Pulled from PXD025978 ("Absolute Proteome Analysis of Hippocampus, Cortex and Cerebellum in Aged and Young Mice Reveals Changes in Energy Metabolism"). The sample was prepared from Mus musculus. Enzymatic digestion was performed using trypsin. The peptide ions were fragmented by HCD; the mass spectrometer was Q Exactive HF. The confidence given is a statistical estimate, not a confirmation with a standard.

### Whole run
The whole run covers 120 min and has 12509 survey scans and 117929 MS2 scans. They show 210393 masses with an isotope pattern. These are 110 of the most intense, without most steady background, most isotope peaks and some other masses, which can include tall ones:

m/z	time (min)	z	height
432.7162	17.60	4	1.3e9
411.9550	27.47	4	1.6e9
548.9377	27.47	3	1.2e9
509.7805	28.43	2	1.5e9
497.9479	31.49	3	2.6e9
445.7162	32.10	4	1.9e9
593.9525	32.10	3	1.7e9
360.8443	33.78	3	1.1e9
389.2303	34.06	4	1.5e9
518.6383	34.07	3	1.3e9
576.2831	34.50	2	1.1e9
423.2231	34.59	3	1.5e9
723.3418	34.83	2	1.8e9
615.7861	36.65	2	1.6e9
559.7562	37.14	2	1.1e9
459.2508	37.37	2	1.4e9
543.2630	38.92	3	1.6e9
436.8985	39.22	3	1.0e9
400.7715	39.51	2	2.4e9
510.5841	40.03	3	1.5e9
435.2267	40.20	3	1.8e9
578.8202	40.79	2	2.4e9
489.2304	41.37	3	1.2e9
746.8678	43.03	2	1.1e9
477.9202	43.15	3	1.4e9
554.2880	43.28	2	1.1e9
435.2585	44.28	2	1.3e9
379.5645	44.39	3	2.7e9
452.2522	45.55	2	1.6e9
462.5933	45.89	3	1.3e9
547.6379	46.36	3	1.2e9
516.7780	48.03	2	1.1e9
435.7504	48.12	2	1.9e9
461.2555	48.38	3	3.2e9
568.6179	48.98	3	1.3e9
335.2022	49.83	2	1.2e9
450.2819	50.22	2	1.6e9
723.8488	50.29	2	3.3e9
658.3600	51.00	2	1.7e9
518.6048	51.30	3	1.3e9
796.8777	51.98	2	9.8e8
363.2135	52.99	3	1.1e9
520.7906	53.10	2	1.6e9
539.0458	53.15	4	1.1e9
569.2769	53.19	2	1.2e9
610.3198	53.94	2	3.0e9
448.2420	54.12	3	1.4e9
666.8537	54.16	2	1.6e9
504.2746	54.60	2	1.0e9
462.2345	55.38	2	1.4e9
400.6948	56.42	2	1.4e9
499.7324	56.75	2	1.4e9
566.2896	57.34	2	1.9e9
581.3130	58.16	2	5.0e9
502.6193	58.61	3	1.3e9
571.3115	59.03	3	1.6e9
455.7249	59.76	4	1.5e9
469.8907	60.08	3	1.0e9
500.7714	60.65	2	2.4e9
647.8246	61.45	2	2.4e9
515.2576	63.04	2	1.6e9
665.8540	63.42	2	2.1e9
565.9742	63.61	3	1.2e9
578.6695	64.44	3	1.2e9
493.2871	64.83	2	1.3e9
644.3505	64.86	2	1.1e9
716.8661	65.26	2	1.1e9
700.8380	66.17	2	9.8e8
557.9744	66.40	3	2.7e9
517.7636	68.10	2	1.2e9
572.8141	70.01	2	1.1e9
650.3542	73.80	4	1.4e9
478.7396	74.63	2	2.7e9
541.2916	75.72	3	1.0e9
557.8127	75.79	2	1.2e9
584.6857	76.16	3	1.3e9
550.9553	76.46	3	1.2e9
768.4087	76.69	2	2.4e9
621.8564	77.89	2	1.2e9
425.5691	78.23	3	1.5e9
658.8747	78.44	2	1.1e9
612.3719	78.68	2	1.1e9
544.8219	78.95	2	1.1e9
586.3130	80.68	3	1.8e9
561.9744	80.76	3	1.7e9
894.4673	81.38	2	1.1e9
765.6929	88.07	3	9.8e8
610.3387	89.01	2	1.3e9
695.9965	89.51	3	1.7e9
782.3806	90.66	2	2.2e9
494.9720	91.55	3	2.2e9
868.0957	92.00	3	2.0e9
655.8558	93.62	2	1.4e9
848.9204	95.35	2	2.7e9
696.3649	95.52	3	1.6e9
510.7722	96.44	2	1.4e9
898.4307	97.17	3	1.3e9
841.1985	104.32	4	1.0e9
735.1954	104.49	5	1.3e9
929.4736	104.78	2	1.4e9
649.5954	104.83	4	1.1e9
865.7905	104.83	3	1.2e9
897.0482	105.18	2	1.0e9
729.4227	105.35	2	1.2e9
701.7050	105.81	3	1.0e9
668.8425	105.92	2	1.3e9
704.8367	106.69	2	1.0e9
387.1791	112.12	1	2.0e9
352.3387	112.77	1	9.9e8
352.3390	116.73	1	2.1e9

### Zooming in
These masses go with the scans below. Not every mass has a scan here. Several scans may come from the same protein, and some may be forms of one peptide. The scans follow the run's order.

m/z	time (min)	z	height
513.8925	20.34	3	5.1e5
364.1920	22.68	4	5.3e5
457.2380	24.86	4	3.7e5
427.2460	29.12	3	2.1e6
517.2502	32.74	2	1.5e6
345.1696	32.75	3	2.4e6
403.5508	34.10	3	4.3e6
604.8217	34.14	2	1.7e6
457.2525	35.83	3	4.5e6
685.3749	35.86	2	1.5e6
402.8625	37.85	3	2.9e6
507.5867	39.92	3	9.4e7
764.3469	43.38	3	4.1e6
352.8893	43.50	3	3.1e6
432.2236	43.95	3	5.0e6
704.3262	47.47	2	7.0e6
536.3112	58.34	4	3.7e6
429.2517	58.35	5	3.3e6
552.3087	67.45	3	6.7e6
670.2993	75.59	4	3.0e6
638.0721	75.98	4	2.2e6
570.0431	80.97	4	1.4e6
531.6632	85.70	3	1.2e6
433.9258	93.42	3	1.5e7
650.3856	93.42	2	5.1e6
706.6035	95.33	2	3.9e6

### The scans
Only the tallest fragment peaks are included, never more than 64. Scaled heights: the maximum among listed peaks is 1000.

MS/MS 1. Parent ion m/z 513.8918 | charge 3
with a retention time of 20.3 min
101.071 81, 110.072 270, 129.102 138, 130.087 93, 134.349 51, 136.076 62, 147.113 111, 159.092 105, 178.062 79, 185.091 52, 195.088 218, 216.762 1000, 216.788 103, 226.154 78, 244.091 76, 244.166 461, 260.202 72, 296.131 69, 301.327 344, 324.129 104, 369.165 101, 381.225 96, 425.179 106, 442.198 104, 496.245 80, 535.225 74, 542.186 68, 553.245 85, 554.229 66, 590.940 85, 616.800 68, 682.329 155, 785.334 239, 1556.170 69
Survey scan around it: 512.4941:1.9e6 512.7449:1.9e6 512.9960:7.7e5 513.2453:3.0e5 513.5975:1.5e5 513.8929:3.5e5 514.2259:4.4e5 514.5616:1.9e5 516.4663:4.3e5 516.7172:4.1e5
Marked peaks: 101.07 = imm. Q, 110.07 = imm. H, 129.10 = y1-H2O, 130.09 = y1-NH3, 147.11 = y1, 159.09 = imm. W, 195.09 = b2, 226.15 = y2-H2O, 244.17 = y2, 296.13 = a3, 324.13 = b3, 369.17 = b7-H2O++, 381.23 = y3, 425.18 = b4, 496.25 = y4, 535.23 = b5-H2O, 542.19 = int. CWDH, 553.25 = b5, 682.33 = y5, 785.33 = y6
Shortlist:
* GHETQTTCWDHPK (confidence 99%)

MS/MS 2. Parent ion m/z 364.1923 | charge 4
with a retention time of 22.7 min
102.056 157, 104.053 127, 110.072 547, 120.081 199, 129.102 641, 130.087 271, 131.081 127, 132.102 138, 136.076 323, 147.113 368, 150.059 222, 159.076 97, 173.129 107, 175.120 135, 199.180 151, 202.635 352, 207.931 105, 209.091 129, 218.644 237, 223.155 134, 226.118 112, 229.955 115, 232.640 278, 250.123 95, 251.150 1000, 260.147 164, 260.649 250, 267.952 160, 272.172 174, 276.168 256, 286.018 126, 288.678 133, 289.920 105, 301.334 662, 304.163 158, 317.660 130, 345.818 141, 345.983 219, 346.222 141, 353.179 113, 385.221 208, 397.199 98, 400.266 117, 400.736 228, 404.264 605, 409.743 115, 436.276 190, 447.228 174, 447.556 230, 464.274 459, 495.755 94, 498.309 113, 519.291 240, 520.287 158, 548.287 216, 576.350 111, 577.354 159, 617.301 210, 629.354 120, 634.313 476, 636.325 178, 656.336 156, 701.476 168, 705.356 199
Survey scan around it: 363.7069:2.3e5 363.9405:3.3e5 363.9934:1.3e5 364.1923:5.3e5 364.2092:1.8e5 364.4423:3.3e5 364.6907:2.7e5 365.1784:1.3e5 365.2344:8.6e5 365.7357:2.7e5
Marked peaks: 129.10 = y1-H2O, 130.09 = y1-NH3, 136.08 = imm. Y, 147.11 = y1, 199.18 = a2, 202.64 = y3++, 260.15 = y4++, 260.65 = y4++ M+1, 317.66 = y5++, 353.18 = y6++, 385.22 = int. LRD, 404.26 = y3, 447.23 = y11+++, 498.31 = b4, 519.29 = y4, 548.29 = int. LRDY, 617.30 = y5-NH3, 634.31 = y5, 705.36 = y6
Shortlist:
* LLRDYSADDTRK isolated at M+1 (confidence 99%)

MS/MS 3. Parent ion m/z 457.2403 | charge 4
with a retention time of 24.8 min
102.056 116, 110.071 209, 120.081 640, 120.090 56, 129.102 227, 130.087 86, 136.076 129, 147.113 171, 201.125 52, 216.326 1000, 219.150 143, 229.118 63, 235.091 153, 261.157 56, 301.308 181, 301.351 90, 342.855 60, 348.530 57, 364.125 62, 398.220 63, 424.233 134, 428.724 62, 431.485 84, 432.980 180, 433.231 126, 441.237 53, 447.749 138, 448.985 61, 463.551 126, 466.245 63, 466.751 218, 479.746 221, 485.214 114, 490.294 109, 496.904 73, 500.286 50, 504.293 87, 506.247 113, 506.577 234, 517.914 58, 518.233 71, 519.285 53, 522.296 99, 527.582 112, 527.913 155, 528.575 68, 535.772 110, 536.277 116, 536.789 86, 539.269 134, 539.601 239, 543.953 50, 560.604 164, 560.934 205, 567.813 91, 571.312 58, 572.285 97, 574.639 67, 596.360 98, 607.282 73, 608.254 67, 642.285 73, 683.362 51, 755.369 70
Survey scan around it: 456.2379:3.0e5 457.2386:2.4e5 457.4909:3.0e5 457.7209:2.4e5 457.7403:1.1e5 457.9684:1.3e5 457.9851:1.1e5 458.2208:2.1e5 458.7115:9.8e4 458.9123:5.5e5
Marked peaks: 102.06 = imm. E, 110.07 = imm. H, 129.10 = y1-H2O, 130.09 = y1-NH3, 147.11 = y1, 261.16 = y2, 398.22 = y3, 441.24 = precursor-CH4SO++++, 479.75 = b8++, 560.60 = b14+++, 560.93 = b14+++ M+1, 572.29 = y9++, 642.29 = y5, 755.37 = y6
Shortlist:
* GRLEARM[Oxidation]QILEDHNK (confidence 90%)

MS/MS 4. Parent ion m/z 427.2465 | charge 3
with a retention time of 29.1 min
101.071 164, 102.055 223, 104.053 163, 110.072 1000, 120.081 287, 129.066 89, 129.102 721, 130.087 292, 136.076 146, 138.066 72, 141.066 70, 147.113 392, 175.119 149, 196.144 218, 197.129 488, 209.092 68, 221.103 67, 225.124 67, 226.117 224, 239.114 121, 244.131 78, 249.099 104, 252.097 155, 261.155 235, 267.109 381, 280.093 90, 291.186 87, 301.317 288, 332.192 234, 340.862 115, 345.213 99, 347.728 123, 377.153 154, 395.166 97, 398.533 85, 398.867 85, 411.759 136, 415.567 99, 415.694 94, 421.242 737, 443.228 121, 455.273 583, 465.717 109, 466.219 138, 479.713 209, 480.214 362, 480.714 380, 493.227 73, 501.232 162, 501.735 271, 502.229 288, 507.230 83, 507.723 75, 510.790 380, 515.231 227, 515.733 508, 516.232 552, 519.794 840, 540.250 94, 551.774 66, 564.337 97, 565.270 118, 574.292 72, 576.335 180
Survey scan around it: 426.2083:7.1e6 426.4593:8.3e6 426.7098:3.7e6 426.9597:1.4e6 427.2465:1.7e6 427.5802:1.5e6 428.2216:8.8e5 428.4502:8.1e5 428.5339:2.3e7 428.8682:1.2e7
Marked peaks: 101.07 = a1, 102.06 = imm. E, 110.07 = imm. H, 175.12 = y1, 225.12 = b2-NH3, 291.19 = y4++, 347.73 = y5++, 411.76 = y6++, 421.24 = precursor-H2O+++, 455.27 = y7++, 510.79 = y8-H2O++, 519.79 = y8++, 564.34 = y4-NH3, 576.34 = y9++
Shortlist:
* QLESQLHRLR (confidence 99%)

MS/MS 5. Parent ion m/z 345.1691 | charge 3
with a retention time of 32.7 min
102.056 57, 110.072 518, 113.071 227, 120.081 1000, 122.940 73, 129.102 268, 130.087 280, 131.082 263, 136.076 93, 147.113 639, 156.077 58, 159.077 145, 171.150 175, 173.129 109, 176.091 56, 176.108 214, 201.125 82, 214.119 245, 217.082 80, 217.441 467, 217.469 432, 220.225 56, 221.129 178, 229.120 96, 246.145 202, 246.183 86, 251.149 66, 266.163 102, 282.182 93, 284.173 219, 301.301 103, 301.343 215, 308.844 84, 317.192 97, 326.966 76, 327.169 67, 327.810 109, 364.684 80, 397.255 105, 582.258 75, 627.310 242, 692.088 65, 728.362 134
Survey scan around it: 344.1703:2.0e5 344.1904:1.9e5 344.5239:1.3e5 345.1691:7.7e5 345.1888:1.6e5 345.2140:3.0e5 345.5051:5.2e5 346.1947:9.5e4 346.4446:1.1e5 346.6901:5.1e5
Marked peaks: 110.07 = imm. H, 120.08 = imm. F, 129.10 = y1-H2O, 130.09 = y1-NH3, 131.08 = a2, 147.11 = y1, 159.08 = b2, 201.13 = int. DL-CO, 217.08 = int. TD, 229.12 = int. DL, 251.15 = int. LH, 266.16 = y2-H2O, 284.17 = y2, 364.68 = y6++, 397.26 = y3, 627.31 = y5, 728.36 = y6
Shortlist:
* GTFTDDLHK (confidence 99%)

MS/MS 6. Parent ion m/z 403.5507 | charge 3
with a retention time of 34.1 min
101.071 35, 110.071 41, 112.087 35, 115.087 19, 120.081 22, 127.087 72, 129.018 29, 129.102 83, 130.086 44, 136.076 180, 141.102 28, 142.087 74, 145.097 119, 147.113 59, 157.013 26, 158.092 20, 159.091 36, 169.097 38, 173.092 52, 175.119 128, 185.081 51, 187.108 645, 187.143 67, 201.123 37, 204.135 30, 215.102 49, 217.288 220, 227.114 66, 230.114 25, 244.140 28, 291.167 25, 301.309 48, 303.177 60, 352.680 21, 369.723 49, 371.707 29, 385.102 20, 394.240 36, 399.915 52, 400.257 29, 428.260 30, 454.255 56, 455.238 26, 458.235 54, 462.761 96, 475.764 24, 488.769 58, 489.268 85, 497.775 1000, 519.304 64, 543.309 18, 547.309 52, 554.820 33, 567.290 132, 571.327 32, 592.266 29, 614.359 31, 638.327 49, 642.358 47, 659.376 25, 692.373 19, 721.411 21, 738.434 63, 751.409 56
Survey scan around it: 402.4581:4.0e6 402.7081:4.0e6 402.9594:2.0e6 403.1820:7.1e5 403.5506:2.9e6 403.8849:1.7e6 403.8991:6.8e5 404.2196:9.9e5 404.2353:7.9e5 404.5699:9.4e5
Marked peaks: 101.07 = imm. Q, 112.09 = imm. R-NH3, 136.08 = imm. Y, 158.09 = y1-NH3, 175.12 = y1, 187.11 = a2, 215.10 = b2, 230.11 = int. TQ, 244.14 = int. SR, 303.18 = y2, 428.26 = int. SRLA, 454.26 = y7++, 458.24 = b4, 488.77 = y8-H2O++, 489.27 = y8-NH3++, 497.78 = y8++, 547.31 = y9++, 567.29 = y4, 614.36 = a6, 638.33 = y5, 642.36 = b6, 751.41 = y6
Shortlist:
* DVSRLAYTQR (confidence 99%)

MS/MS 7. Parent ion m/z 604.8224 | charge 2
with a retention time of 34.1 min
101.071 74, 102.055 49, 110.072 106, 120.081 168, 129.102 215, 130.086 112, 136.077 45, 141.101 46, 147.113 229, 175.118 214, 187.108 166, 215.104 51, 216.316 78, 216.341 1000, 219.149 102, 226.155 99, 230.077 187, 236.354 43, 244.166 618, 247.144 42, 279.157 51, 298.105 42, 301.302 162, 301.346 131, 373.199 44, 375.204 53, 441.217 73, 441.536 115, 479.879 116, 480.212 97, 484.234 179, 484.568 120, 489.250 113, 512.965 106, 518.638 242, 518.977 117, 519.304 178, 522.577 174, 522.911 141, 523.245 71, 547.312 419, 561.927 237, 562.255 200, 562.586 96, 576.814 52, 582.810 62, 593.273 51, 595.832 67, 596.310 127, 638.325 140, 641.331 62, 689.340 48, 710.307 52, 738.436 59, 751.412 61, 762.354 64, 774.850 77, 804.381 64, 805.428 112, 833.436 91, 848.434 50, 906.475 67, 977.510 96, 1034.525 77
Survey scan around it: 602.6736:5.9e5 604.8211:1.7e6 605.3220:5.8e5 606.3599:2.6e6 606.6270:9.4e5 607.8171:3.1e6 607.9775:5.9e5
Same neutral mass as scan 6, in a different charge state and at about the same time. Shared peaks include that scan's b2, y1, y5, y6 and y9++.
Marked peaks: 101.07 = imm. Q, 136.08 = imm. Y, 175.12 = y1, 187.11 = a2, 215.10 = b2, 441.22 = b4-NH3, 547.31 = y9++, 596.31 = precursor-NH3++, 638.33 = y5, 751.41 = y6, 805.43 = b7, 906.48 = b8, 977.51 = y8-NH3, 1034.53 = b9
Shortlist:
* DVSRLAYTQR (confidence 99%)

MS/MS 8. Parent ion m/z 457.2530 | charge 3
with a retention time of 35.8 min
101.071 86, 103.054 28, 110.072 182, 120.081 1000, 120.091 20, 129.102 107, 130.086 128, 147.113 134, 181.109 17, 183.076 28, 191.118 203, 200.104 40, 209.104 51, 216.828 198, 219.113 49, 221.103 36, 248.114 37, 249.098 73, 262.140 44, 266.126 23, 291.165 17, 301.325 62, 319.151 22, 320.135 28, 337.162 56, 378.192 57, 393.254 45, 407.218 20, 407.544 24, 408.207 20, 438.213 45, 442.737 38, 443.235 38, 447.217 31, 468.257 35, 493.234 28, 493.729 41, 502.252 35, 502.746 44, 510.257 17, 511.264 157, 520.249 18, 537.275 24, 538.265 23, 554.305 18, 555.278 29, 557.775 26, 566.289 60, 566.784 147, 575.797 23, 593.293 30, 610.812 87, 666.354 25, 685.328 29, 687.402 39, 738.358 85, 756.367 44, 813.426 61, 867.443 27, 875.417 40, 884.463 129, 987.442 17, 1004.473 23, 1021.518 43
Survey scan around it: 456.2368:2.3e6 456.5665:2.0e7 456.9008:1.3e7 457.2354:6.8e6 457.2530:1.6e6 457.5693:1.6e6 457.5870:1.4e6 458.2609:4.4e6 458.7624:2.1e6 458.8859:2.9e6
Marked peaks: 101.07 = imm. Q, 129.10 = y1-H2O, 130.09 = y1-NH3, 147.11 = y1, 291.17 = y3, 443.24 = y9-NH3++, 468.26 = b4, 537.28 = b5-H2O, 538.27 = b5-NH3, 687.40 = y7, 867.44 = b8
Shortlist:
* DRPVSQPSLVGSK (confidence 90%)
Probable second peptide in the scan: FAQHAFRTFDK (3+), giving 219.11 = b2, 262.14 = y2, 510.26 = y4, 666.35 = y5, 813.43 = y6, 884.46 = y7, 1021.52 = y8

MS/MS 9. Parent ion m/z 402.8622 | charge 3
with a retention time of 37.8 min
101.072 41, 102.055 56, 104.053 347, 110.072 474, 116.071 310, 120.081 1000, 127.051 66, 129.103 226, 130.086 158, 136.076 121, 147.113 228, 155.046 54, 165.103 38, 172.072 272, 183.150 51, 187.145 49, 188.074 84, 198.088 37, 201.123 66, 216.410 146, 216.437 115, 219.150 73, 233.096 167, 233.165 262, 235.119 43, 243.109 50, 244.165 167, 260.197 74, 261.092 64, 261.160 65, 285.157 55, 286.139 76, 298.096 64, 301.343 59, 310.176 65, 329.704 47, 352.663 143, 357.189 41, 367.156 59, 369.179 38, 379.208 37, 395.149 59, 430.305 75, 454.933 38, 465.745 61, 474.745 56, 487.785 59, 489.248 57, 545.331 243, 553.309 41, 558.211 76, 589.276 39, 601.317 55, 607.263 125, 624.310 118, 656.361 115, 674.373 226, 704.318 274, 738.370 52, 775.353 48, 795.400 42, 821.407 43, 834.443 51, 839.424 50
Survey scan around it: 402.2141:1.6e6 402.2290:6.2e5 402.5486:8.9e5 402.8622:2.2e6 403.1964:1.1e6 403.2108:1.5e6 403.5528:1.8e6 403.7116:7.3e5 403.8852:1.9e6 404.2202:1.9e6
Marked peaks: 110.07 = imm. H, 120.08 = imm. F, 129.10 = y1-H2O, 130.09 = y1-NH3, 136.08 = imm. Y, 147.11 = y1, 233.17 = a2, 243.11 = int. GNA, 261.16 = b2, 285.16 = int. LGN, 298.10 = int. CGH, 310.18 = y2, 352.66 = y6++, 395.15 = int. PCGH, 558.21 = int. PCGHY, 607.26 = y5, 704.32 = y6, 775.35 = y7
Shortlist:
* FLGNAPCGHYK (confidence 99%)

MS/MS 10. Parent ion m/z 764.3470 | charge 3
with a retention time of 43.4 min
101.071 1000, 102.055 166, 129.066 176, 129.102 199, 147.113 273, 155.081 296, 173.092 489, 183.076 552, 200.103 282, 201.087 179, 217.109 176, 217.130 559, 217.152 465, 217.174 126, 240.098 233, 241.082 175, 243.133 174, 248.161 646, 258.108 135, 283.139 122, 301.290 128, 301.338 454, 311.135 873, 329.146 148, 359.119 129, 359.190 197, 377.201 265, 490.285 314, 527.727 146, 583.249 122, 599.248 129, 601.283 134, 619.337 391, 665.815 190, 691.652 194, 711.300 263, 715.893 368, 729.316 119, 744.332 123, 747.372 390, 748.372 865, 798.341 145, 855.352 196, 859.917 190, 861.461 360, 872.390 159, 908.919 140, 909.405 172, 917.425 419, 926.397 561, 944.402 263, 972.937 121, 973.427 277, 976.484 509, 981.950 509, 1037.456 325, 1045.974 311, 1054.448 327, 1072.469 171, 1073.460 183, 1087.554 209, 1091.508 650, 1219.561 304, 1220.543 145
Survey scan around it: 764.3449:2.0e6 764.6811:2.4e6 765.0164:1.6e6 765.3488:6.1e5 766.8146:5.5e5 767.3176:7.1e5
Marked peaks: 101.07 = imm. Q, 102.06 = a1, 129.10 = y1-H2O, 147.11 = y1, 173.09 = a2, 183.08 = b2-H2O, 200.10 = int. AQ, 201.09 = b2, 240.10 = int. QE-H2O, 243.13 = int. IE, 248.16 = y2, 258.11 = int. QE, 311.14 = b3-H2O, 329.15 = b3, 359.12 = int. QDD, 359.19 = y3-H2O, 377.20 = y3, 490.29 = y4, 527.73 = b9-H2O++, 601.28 = y10-H2O++, 619.34 = y5, 711.30 = b6-H2O, 729.32 = b6, 748.37 = y6, 798.34 = b7-H2O, 859.92 = y14++, 861.46 = y7, 908.92 = y15-NH3++, 917.43 = y15++, 926.40 = b8-H2O, 944.40 = b8, 972.94 = y16-H2O++, 973.43 = y16-NH3++, 976.48 = y8, 981.95 = y16++, 1037.46 = y17-NH3++, 1045.97 = y17++, 1054.45 = b9-H2O, 1072.47 = b9, 1091.51 = y9, 1219.56 = y10
Shortlist:
* EAQEDRSQQQDDIEELETK (confidence 99%)

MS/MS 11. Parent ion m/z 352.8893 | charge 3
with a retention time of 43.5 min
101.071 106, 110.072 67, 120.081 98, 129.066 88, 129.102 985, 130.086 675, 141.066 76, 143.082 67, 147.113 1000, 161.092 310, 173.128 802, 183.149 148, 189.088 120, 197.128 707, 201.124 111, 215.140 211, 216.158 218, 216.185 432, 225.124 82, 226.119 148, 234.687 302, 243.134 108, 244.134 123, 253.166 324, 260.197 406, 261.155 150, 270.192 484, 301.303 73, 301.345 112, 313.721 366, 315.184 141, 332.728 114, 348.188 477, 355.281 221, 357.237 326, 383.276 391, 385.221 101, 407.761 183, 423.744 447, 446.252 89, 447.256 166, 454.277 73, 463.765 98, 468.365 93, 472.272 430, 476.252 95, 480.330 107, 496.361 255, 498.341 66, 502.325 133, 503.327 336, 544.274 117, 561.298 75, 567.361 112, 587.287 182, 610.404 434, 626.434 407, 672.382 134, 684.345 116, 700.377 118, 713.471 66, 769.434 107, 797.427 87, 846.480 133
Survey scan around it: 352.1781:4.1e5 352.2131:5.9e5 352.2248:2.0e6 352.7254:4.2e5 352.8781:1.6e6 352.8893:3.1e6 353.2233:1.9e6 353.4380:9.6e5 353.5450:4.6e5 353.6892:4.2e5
Marked peaks: 129.10 = y1-H2O, 130.09 = y1-NH3, 147.11 = y1, 253.17 = b2-NH3, 261.16 = y2, 270.19 = b2, 348.19 = y3, 355.28 = a3, 383.28 = b3, 447.26 = y4, 468.37 = a4, 496.36 = b4, 544.27 = y5-NH3, 561.30 = y5, 610.40 = b5
Shortlist:
* LRILNVSNK (confidence 99%)

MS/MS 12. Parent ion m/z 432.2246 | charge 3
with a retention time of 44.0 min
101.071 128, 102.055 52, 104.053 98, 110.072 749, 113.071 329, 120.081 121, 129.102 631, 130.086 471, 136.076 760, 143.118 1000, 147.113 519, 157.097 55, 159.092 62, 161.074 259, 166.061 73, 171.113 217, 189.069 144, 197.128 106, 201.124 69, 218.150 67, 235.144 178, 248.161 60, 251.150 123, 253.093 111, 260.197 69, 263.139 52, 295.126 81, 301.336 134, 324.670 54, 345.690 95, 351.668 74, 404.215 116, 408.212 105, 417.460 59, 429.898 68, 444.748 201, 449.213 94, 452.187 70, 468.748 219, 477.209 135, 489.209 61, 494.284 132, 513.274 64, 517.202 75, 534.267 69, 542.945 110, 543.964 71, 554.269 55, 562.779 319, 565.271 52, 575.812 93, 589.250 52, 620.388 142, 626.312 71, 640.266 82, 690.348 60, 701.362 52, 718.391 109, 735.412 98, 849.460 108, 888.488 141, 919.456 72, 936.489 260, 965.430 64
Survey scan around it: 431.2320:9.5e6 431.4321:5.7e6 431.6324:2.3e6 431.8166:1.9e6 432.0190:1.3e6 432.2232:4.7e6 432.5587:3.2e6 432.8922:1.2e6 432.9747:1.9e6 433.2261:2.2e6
Marked peaks: 104.05 = imm. M, 120.08 = imm. F, 129.10 = y1-H2O, 130.09 = y1-NH3, 143.12 = a2, 147.11 = y1, 171.11 = b2, 260.20 = y2, 468.75 = y8++, 534.27 = y9++, 554.27 = y10-NH3++, 562.78 = y10++, 620.39 = y5, 718.39 = y6-NH3, 735.41 = y6, 849.46 = y7, 919.46 = y8-NH3, 936.49 = y8
Shortlist:
* AVGMSNDGRFLK (confidence 99%)

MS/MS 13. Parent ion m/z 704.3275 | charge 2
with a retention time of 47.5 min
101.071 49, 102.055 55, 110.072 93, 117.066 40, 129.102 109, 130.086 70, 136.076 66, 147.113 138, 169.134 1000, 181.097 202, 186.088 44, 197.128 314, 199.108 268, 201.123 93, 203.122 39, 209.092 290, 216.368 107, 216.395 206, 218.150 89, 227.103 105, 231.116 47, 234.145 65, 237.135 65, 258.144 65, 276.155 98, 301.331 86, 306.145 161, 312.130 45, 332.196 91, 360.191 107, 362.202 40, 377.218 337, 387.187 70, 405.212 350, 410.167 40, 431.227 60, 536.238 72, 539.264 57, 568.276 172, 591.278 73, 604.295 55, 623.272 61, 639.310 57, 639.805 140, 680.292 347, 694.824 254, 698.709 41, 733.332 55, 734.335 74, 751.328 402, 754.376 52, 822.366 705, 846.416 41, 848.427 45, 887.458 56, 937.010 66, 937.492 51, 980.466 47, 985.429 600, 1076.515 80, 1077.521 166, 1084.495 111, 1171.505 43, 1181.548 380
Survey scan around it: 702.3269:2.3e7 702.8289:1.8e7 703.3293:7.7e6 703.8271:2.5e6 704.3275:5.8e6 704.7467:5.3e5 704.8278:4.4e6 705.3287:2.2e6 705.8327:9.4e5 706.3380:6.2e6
Marked peaks: 102.06 = a1, 129.10 = y1-H2O, 130.09 = y1-NH3, 136.08 = imm. Y, 147.11 = y1, 169.13 = int. PV-CO, 197.13 = int. PV, 199.11 = a2, 209.09 = b2-H2O, 227.10 = b2, 258.14 = y2-H2O, 276.16 = y2, 306.15 = b3-H2O, 360.19 = int. PVY, 387.19 = y3-H2O, 405.21 = b4-H2O, 431.23 = int. PVYA, 536.24 = y4, 568.28 = b5-H2O, 591.28 = y11++, 623.27 = y5, 639.31 = b6-H2O, 639.81 = y12++, 680.29 = y6, 751.33 = y7, 822.37 = y8, 985.43 = y9, 1084.50 = y10, 1181.55 = y11
Shortlist:
* EPPVYAAGSMEEK (confidence 99%)

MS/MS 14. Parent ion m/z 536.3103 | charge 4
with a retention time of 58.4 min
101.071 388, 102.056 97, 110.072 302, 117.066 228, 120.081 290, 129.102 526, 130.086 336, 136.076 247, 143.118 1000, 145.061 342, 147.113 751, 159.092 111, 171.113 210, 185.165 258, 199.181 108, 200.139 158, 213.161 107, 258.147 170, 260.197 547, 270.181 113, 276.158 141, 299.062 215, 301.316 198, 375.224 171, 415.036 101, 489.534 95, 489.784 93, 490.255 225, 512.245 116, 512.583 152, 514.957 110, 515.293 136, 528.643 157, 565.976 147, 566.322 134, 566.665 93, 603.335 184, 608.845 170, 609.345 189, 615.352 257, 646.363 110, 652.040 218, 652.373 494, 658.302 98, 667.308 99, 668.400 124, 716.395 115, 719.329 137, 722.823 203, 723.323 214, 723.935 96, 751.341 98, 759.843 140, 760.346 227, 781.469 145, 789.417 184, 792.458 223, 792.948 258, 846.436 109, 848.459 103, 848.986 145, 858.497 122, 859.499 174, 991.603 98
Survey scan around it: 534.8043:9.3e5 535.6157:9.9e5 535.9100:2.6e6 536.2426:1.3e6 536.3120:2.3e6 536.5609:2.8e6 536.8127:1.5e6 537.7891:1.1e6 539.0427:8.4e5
Marked peaks: 101.07 = imm. Q, 110.07 = imm. H, 120.08 = imm. F, 129.10 = y1-H2O, 130.09 = y1-NH3, 143.12 = a2, 147.11 = y1, 171.11 = b2, 260.20 = y2, 375.22 = y3, 528.64 = y13+++, 723.94 = y12++, 781.47 = y6, 792.46 = y13++, 991.60 = y8
Shortlist:
* GLQFLHTRTPPIIHRDLK (confidence 99%)

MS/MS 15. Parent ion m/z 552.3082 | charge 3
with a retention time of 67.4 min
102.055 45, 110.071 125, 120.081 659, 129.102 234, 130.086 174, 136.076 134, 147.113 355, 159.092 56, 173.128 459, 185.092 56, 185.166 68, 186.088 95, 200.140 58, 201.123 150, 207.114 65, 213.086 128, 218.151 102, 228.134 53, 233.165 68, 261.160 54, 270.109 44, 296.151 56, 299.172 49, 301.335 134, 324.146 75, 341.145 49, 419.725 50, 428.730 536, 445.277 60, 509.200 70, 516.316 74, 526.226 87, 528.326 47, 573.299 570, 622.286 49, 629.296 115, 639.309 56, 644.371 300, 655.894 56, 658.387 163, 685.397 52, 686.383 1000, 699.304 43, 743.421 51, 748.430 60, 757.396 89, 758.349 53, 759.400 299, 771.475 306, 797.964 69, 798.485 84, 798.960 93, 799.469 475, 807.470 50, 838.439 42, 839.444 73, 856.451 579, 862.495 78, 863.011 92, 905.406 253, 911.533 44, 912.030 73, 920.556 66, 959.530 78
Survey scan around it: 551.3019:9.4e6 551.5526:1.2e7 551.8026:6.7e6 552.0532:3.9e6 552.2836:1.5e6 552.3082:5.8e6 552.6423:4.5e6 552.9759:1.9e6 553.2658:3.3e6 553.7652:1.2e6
Marked peaks: 102.06 = imm. E, 129.10 = y1-H2O, 130.09 = y1-NH3, 147.11 = y1, 185.09 = int. PD-CO, 186.09 = int. AN, 200.14 = y2-H2O, 201.12 = y2-NH3, 213.09 = int. PD, 218.15 = y2, 228.13 = int. NL, 270.11 = int. PDG, 299.17 = int. ANL, 341.15 = int. PDGA, 419.73 = y9-H2O++, 428.73 = y9++, 445.28 = y4, 516.32 = y5, 526.23 = int. PDGAAN, 573.30 = b5, 644.37 = y7, 658.39 = a6, 686.38 = b6, 759.40 = y8, 771.48 = a7, 799.47 = b7, 838.44 = y9-H2O, 856.45 = y9
Shortlist:
* SRTVELLPDGAANLAK (confidence 99%)

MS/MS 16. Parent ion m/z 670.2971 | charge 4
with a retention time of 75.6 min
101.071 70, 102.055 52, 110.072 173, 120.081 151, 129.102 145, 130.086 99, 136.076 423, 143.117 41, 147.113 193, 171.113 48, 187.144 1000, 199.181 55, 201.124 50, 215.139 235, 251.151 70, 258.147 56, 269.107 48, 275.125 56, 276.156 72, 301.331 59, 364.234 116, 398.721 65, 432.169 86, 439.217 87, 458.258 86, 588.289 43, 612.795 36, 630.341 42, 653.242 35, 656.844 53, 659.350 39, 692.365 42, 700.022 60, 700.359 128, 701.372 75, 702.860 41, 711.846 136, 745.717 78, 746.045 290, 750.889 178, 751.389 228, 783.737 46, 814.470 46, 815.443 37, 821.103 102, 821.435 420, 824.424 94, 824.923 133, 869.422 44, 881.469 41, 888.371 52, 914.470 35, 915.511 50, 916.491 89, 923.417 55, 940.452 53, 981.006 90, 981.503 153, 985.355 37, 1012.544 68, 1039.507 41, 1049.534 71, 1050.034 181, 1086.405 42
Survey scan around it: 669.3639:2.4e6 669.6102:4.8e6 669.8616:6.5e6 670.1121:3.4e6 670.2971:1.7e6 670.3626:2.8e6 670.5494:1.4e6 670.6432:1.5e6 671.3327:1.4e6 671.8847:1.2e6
Marked peaks: 102.06 = imm. E, 110.07 = imm. H, 120.08 = imm. F, 129.10 = y1-H2O, 130.09 = y1-NH3, 136.08 = imm. Y, 147.11 = y1, 201.12 = y2-NH3, 269.11 = b2, 432.17 = b3, 612.80 = y11++, 711.85 = y13++, 888.37 = b7
Shortlist:
* MHYPMVEYCTPTTSGEDVRDFAK isolated at M+1 (confidence 80%)

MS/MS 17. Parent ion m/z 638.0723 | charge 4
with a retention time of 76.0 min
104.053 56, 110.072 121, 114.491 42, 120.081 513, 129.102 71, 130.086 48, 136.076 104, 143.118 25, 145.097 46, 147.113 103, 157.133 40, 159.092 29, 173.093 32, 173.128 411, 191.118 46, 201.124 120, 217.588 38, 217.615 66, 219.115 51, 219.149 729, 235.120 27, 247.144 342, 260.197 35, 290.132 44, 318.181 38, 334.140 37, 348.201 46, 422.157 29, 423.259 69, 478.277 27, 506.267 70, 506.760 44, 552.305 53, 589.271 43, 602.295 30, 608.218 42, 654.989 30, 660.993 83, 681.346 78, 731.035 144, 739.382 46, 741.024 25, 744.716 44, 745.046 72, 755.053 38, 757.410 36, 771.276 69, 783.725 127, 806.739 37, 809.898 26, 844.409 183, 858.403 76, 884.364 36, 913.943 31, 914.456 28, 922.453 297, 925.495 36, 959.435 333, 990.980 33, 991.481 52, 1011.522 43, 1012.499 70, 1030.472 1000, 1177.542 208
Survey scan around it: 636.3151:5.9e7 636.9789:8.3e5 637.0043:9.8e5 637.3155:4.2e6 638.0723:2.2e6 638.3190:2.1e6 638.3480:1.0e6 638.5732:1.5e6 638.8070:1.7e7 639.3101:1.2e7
Marked peaks: 110.07 = imm. H, 120.08 = imm. F, 129.10 = y1-H2O, 130.09 = y1-NH3, 136.08 = imm. Y, 147.11 = y1, 173.13 = a2, 201.12 = b2, 348.20 = int. PLH, 660.99 = y16+++, 731.04 = y18+++, 783.73 = y20+++, 913.94 = y15-NH3++, 922.45 = y15++, 990.98 = y16++, 991.48 = y16++ M+1
Shortlist:
* SLSAPLHPEFEEVYRFGAESRK (confidence 60%)
Probable second peptide in the scan: VFADYEEYIK (2+), giving 247.14 = b2, 260.20 = y2, 318.18 = b3, 423.26 = y3, 552.31 = y4, 681.35 = y5, 844.41 = y6, 959.44 = y7, 1030.47 = y8, 1177.54 = y9

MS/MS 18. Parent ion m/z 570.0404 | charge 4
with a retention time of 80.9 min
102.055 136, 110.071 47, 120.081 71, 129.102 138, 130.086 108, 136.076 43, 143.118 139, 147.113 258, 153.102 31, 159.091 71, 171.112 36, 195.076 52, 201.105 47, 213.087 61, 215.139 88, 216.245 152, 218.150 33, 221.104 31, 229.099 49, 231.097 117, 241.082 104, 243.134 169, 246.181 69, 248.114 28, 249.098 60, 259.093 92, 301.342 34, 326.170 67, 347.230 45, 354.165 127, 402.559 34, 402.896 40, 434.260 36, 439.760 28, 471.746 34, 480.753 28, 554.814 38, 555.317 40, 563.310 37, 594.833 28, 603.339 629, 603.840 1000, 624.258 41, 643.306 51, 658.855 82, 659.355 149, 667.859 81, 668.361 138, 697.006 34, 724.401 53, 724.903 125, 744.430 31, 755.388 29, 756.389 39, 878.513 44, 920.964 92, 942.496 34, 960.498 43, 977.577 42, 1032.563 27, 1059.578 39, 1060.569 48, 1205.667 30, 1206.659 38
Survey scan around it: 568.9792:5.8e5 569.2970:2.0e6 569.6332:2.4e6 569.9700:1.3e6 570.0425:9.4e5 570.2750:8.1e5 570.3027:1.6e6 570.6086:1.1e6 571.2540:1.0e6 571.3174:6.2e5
Marked peaks: 102.06 = imm. E, 110.07 = imm. H, 120.08 = imm. F, 129.10 = y1-H2O, 130.09 = y1-NH3, 136.08 = imm. Y, 143.12 = a2, 147.11 = y1, 153.10 = b2-H2O, 159.09 = imm. W, 171.11 = b2, 246.18 = y2, 347.23 = y3, 434.26 = y4, 755.39 = b13-H2O++, 920.96 = y15++
Shortlist:
* GLQHPNIVRFYDSWESTVK isolated at M+1 (confidence 80%)
* GLQ[Deamidated]HPNIVRFYDSWESTVK (confidence 5%)

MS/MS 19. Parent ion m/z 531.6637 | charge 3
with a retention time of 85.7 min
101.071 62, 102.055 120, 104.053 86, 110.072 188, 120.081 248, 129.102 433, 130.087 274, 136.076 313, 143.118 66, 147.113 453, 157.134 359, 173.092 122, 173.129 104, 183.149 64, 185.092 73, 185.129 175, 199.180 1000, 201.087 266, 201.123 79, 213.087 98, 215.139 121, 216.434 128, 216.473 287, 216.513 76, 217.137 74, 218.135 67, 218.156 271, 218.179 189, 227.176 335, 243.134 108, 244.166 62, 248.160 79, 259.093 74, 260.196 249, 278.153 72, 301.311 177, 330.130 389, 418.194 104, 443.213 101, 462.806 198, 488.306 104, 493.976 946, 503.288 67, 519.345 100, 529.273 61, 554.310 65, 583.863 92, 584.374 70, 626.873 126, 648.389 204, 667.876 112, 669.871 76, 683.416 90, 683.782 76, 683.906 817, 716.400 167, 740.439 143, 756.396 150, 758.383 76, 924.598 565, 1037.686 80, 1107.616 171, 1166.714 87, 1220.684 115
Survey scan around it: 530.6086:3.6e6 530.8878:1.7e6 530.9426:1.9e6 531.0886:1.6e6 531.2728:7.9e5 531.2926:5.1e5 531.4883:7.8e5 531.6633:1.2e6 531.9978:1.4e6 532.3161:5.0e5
Marked peaks: 101.07 = imm. Q, 102.06 = imm. E, 129.10 = y1-H2O, 130.09 = y1-NH3, 147.11 = y1, 199.18 = a2, 227.18 = b2, 260.20 = y2, 330.13 = int. AEE, 443.21 = int. LAEE, 462.81 = y8++, 519.35 = y9++, 583.86 = y10++, 648.39 = y11++, 683.91 = y12++, 740.44 = y13++, 924.60 = y8, 1037.69 = y9, 1166.71 = y10, 1220.68 = b11
Shortlist:
* LLAEELPLRQGILK (confidence 99%)

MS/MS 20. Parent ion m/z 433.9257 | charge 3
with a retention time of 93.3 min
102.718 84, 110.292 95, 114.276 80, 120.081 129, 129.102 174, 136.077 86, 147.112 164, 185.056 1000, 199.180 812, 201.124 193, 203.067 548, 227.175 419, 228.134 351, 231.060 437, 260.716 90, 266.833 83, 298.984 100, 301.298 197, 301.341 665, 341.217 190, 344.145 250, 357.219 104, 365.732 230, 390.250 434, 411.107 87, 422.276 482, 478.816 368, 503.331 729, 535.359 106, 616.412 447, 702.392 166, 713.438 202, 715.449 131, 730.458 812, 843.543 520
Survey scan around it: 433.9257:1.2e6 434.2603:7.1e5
Marked peaks: 129.10 = y1-H2O, 147.11 = y1, 199.18 = int. LI-CO, 201.12 = int. IS, 203.07 = a2, 227.18 = int. LI, 228.13 = int. LN, 231.06 = b2, 341.22 = int. ILN, 344.15 = b3, 357.22 = y6-NH3++, 365.73 = y6++, 390.25 = y3, 422.28 = y7++, 478.82 = y8++, 503.33 = y4, 535.36 = y9++, 616.41 = y5, 713.44 = y6-NH3, 730.46 = y6, 843.54 = y7
Shortlist:
* DDLILNIISRK (confidence 99%)

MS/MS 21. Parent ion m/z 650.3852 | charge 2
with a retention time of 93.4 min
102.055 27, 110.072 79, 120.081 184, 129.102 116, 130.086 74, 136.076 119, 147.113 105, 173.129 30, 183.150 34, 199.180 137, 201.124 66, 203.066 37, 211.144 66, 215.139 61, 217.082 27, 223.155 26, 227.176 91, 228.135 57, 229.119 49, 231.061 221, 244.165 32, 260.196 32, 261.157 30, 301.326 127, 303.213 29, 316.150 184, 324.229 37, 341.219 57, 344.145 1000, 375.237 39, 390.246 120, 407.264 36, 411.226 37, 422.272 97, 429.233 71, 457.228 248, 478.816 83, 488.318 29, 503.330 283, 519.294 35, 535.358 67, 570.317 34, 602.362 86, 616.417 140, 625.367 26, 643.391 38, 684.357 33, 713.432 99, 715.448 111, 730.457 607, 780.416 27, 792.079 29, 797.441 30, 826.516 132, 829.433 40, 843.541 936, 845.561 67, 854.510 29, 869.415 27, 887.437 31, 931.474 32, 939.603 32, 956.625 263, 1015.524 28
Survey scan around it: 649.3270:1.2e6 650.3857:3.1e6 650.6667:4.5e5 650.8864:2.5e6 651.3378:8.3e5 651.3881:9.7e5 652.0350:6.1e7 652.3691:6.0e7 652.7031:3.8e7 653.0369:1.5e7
Same neutral mass as scan 20, at another charge and at about the same time. Shared peaks include scan 20's y3, y4, y5, y6, y7, y7++, y8++ and y9++.
Marked peaks: 129.10 = y1-H2O, 130.09 = y1-NH3, 147.11 = y1, 173.13 = int. IS-CO, 199.18 = int. LI-CO, 201.12 = int. IS, 203.07 = a2, 227.18 = int. LI, 228.14 = int. LN, 229.12 = int. DL, 231.06 = b2, 303.21 = y2, 316.15 = a3, 341.22 = int. ILN, 344.15 = b3, 390.25 = y3, 422.27 = y7++, 429.23 = a4, 457.23 = b4, 478.82 = y8++, 503.33 = y4, 535.36 = y9++, 570.32 = b5, 616.42 = y5, 684.36 = b6, 713.43 = y6-NH3, 730.46 = y6, 780.42 = b7-NH3, 797.44 = b7, 826.52 = y7-NH3, 843.54 = y7, 939.60 = y8-NH3, 956.63 = y8
Shortlist:
* DDLILNIISRK (confidence 99%)

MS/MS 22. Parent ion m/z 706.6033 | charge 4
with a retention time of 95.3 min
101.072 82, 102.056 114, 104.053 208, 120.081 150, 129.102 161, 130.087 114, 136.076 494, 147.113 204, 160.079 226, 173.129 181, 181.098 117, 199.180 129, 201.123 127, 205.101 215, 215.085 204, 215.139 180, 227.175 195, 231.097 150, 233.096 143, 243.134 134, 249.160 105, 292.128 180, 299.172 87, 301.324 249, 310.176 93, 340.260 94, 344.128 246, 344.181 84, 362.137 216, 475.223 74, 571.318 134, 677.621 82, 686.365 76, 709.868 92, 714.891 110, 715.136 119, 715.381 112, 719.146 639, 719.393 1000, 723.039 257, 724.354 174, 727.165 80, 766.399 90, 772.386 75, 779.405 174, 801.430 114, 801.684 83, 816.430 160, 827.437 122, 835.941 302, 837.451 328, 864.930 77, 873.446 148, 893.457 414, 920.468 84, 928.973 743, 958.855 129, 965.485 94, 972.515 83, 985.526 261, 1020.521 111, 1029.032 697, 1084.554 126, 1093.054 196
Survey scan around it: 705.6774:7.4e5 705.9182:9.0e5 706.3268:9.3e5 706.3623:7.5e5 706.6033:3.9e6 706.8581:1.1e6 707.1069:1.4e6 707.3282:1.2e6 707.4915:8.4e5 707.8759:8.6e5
Marked peaks: 101.07 = imm. Q, 102.06 = imm. E, 104.05 = imm. M, 120.08 = imm. F, 129.10 = y1-H2O, 130.09 = y1-NH3, 136.08 = imm. Y, 147.11 = y1, 173.13 = int. SL-CO, 201.12 = int. SL, 205.10 = a2, 215.09 = b2-H2O, 215.14 = int. EL-CO, 231.10 = int. TE, 233.10 = b2, 243.13 = int. EL, 292.13 = int. YQ, 344.13 = b3-H2O, 344.18 = int. TEL, 362.14 = b3, 475.22 = b4, 686.37 = y18+++, 779.41 = y13++, 827.44 = y14-NH3++, 835.94 = y14++, 893.46 = y15++, 920.47 = y16-NH3++, 928.97 = y16++, 985.53 = y17++, 1020.52 = y18-NH3++, 1029.03 = y18++, 1084.55 = y19-NH3++, 1093.05 = y19++
Shortlist:
* MTELYQSLADLNNVRFSAYRTAMK isolated at M+1 (confidence 90%)

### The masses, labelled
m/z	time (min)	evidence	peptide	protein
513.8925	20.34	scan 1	GHETQTTCWDHPK	a variant or close relative of Dmd
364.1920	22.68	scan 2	LLRDYSADDTRK isolated at M+1	Dmd
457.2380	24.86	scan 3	GRLEARM[Oxidation]QILEDHNK	Dmd
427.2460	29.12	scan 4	QLESQLHRLR	Dmd
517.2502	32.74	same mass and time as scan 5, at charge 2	GTFTDDLHK	Wnk1 (or a close relative)
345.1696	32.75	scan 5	GTFTDDLHK	Wnk1 (or a close relative)
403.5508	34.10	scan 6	DVSRLAYTQR	Ccdc22
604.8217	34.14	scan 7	DVSRLAYTQR	Ccdc22
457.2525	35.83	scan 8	DRPVSQPSLVGSK	Wnk1
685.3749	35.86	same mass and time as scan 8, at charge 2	DRPVSQPSLVGSK	Wnk1
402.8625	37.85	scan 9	FLGNAPCGHYK	Mrpl46
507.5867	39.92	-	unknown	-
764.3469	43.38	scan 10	EAQEDRSQQQDDIEELETK	Wnk1
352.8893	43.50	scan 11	LRILNVSNK	Wnk1
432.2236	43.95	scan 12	AVGMSNDGRFLK	Wnk1
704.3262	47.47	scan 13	EPPVYAAGSMEEK	Znf512
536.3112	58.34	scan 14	GLQFLHTRTPPIIHRDLK	Wnk1 (or a close relative)
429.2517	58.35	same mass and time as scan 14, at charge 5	GLQFLHTRTPPIIHRDLK	Wnk1 (or a close relative)
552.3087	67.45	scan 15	SRTVELLPDGAANLAK	Ccdc22
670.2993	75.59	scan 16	MHYPMVEYCTPTTSGEDVRDFAK isolated at M+1 (uncertain)	Dmd, if the peptide is right
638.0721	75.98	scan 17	SLSAPLHPEFEEVYRFGAESRK (uncertain)	Ccdc92, if the peptide is right
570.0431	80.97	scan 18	GLQHPNIVRFYDSWESTVK isolated at M+1 (uncertain)	Wnk1
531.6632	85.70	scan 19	LLAEELPLRQGILK	Dmd
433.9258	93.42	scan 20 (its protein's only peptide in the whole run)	DDLILNIISRK	Tmem126a (rests on one peptide)
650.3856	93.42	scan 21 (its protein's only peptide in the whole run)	DDLILNIISRK	Tmem126a (rests on one peptide)
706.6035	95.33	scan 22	MTELYQSLADLNNVRFSAYRTAMK isolated at M+1	Dmd

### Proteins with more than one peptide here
- Scans 1, 2, 3, 4, 19 and 22: 6 peptides of Dystrophin (Dmd, P11531) or of its close relatives. Scan 16 may belong here too.
- Scans 5, 8, 10, 11, 12, 14 and 18: 7 peptides of Serine/threonine-protein kinase WNK1 (Wnk1, P83741). These scans cover residues 161-173, 192-222, 274-292, 334-351, 1115-1123 and 2239-2247 of its 2377 residues. 2 of the peptides could also come from a close relative.
- Scans 6, 7 and 15: 2 peptides of Coiled-coil domain-containing protein 22 (Ccdc22, Q9JIG7). These scans cover residues 387-402 and 487-496 of its 627 residues.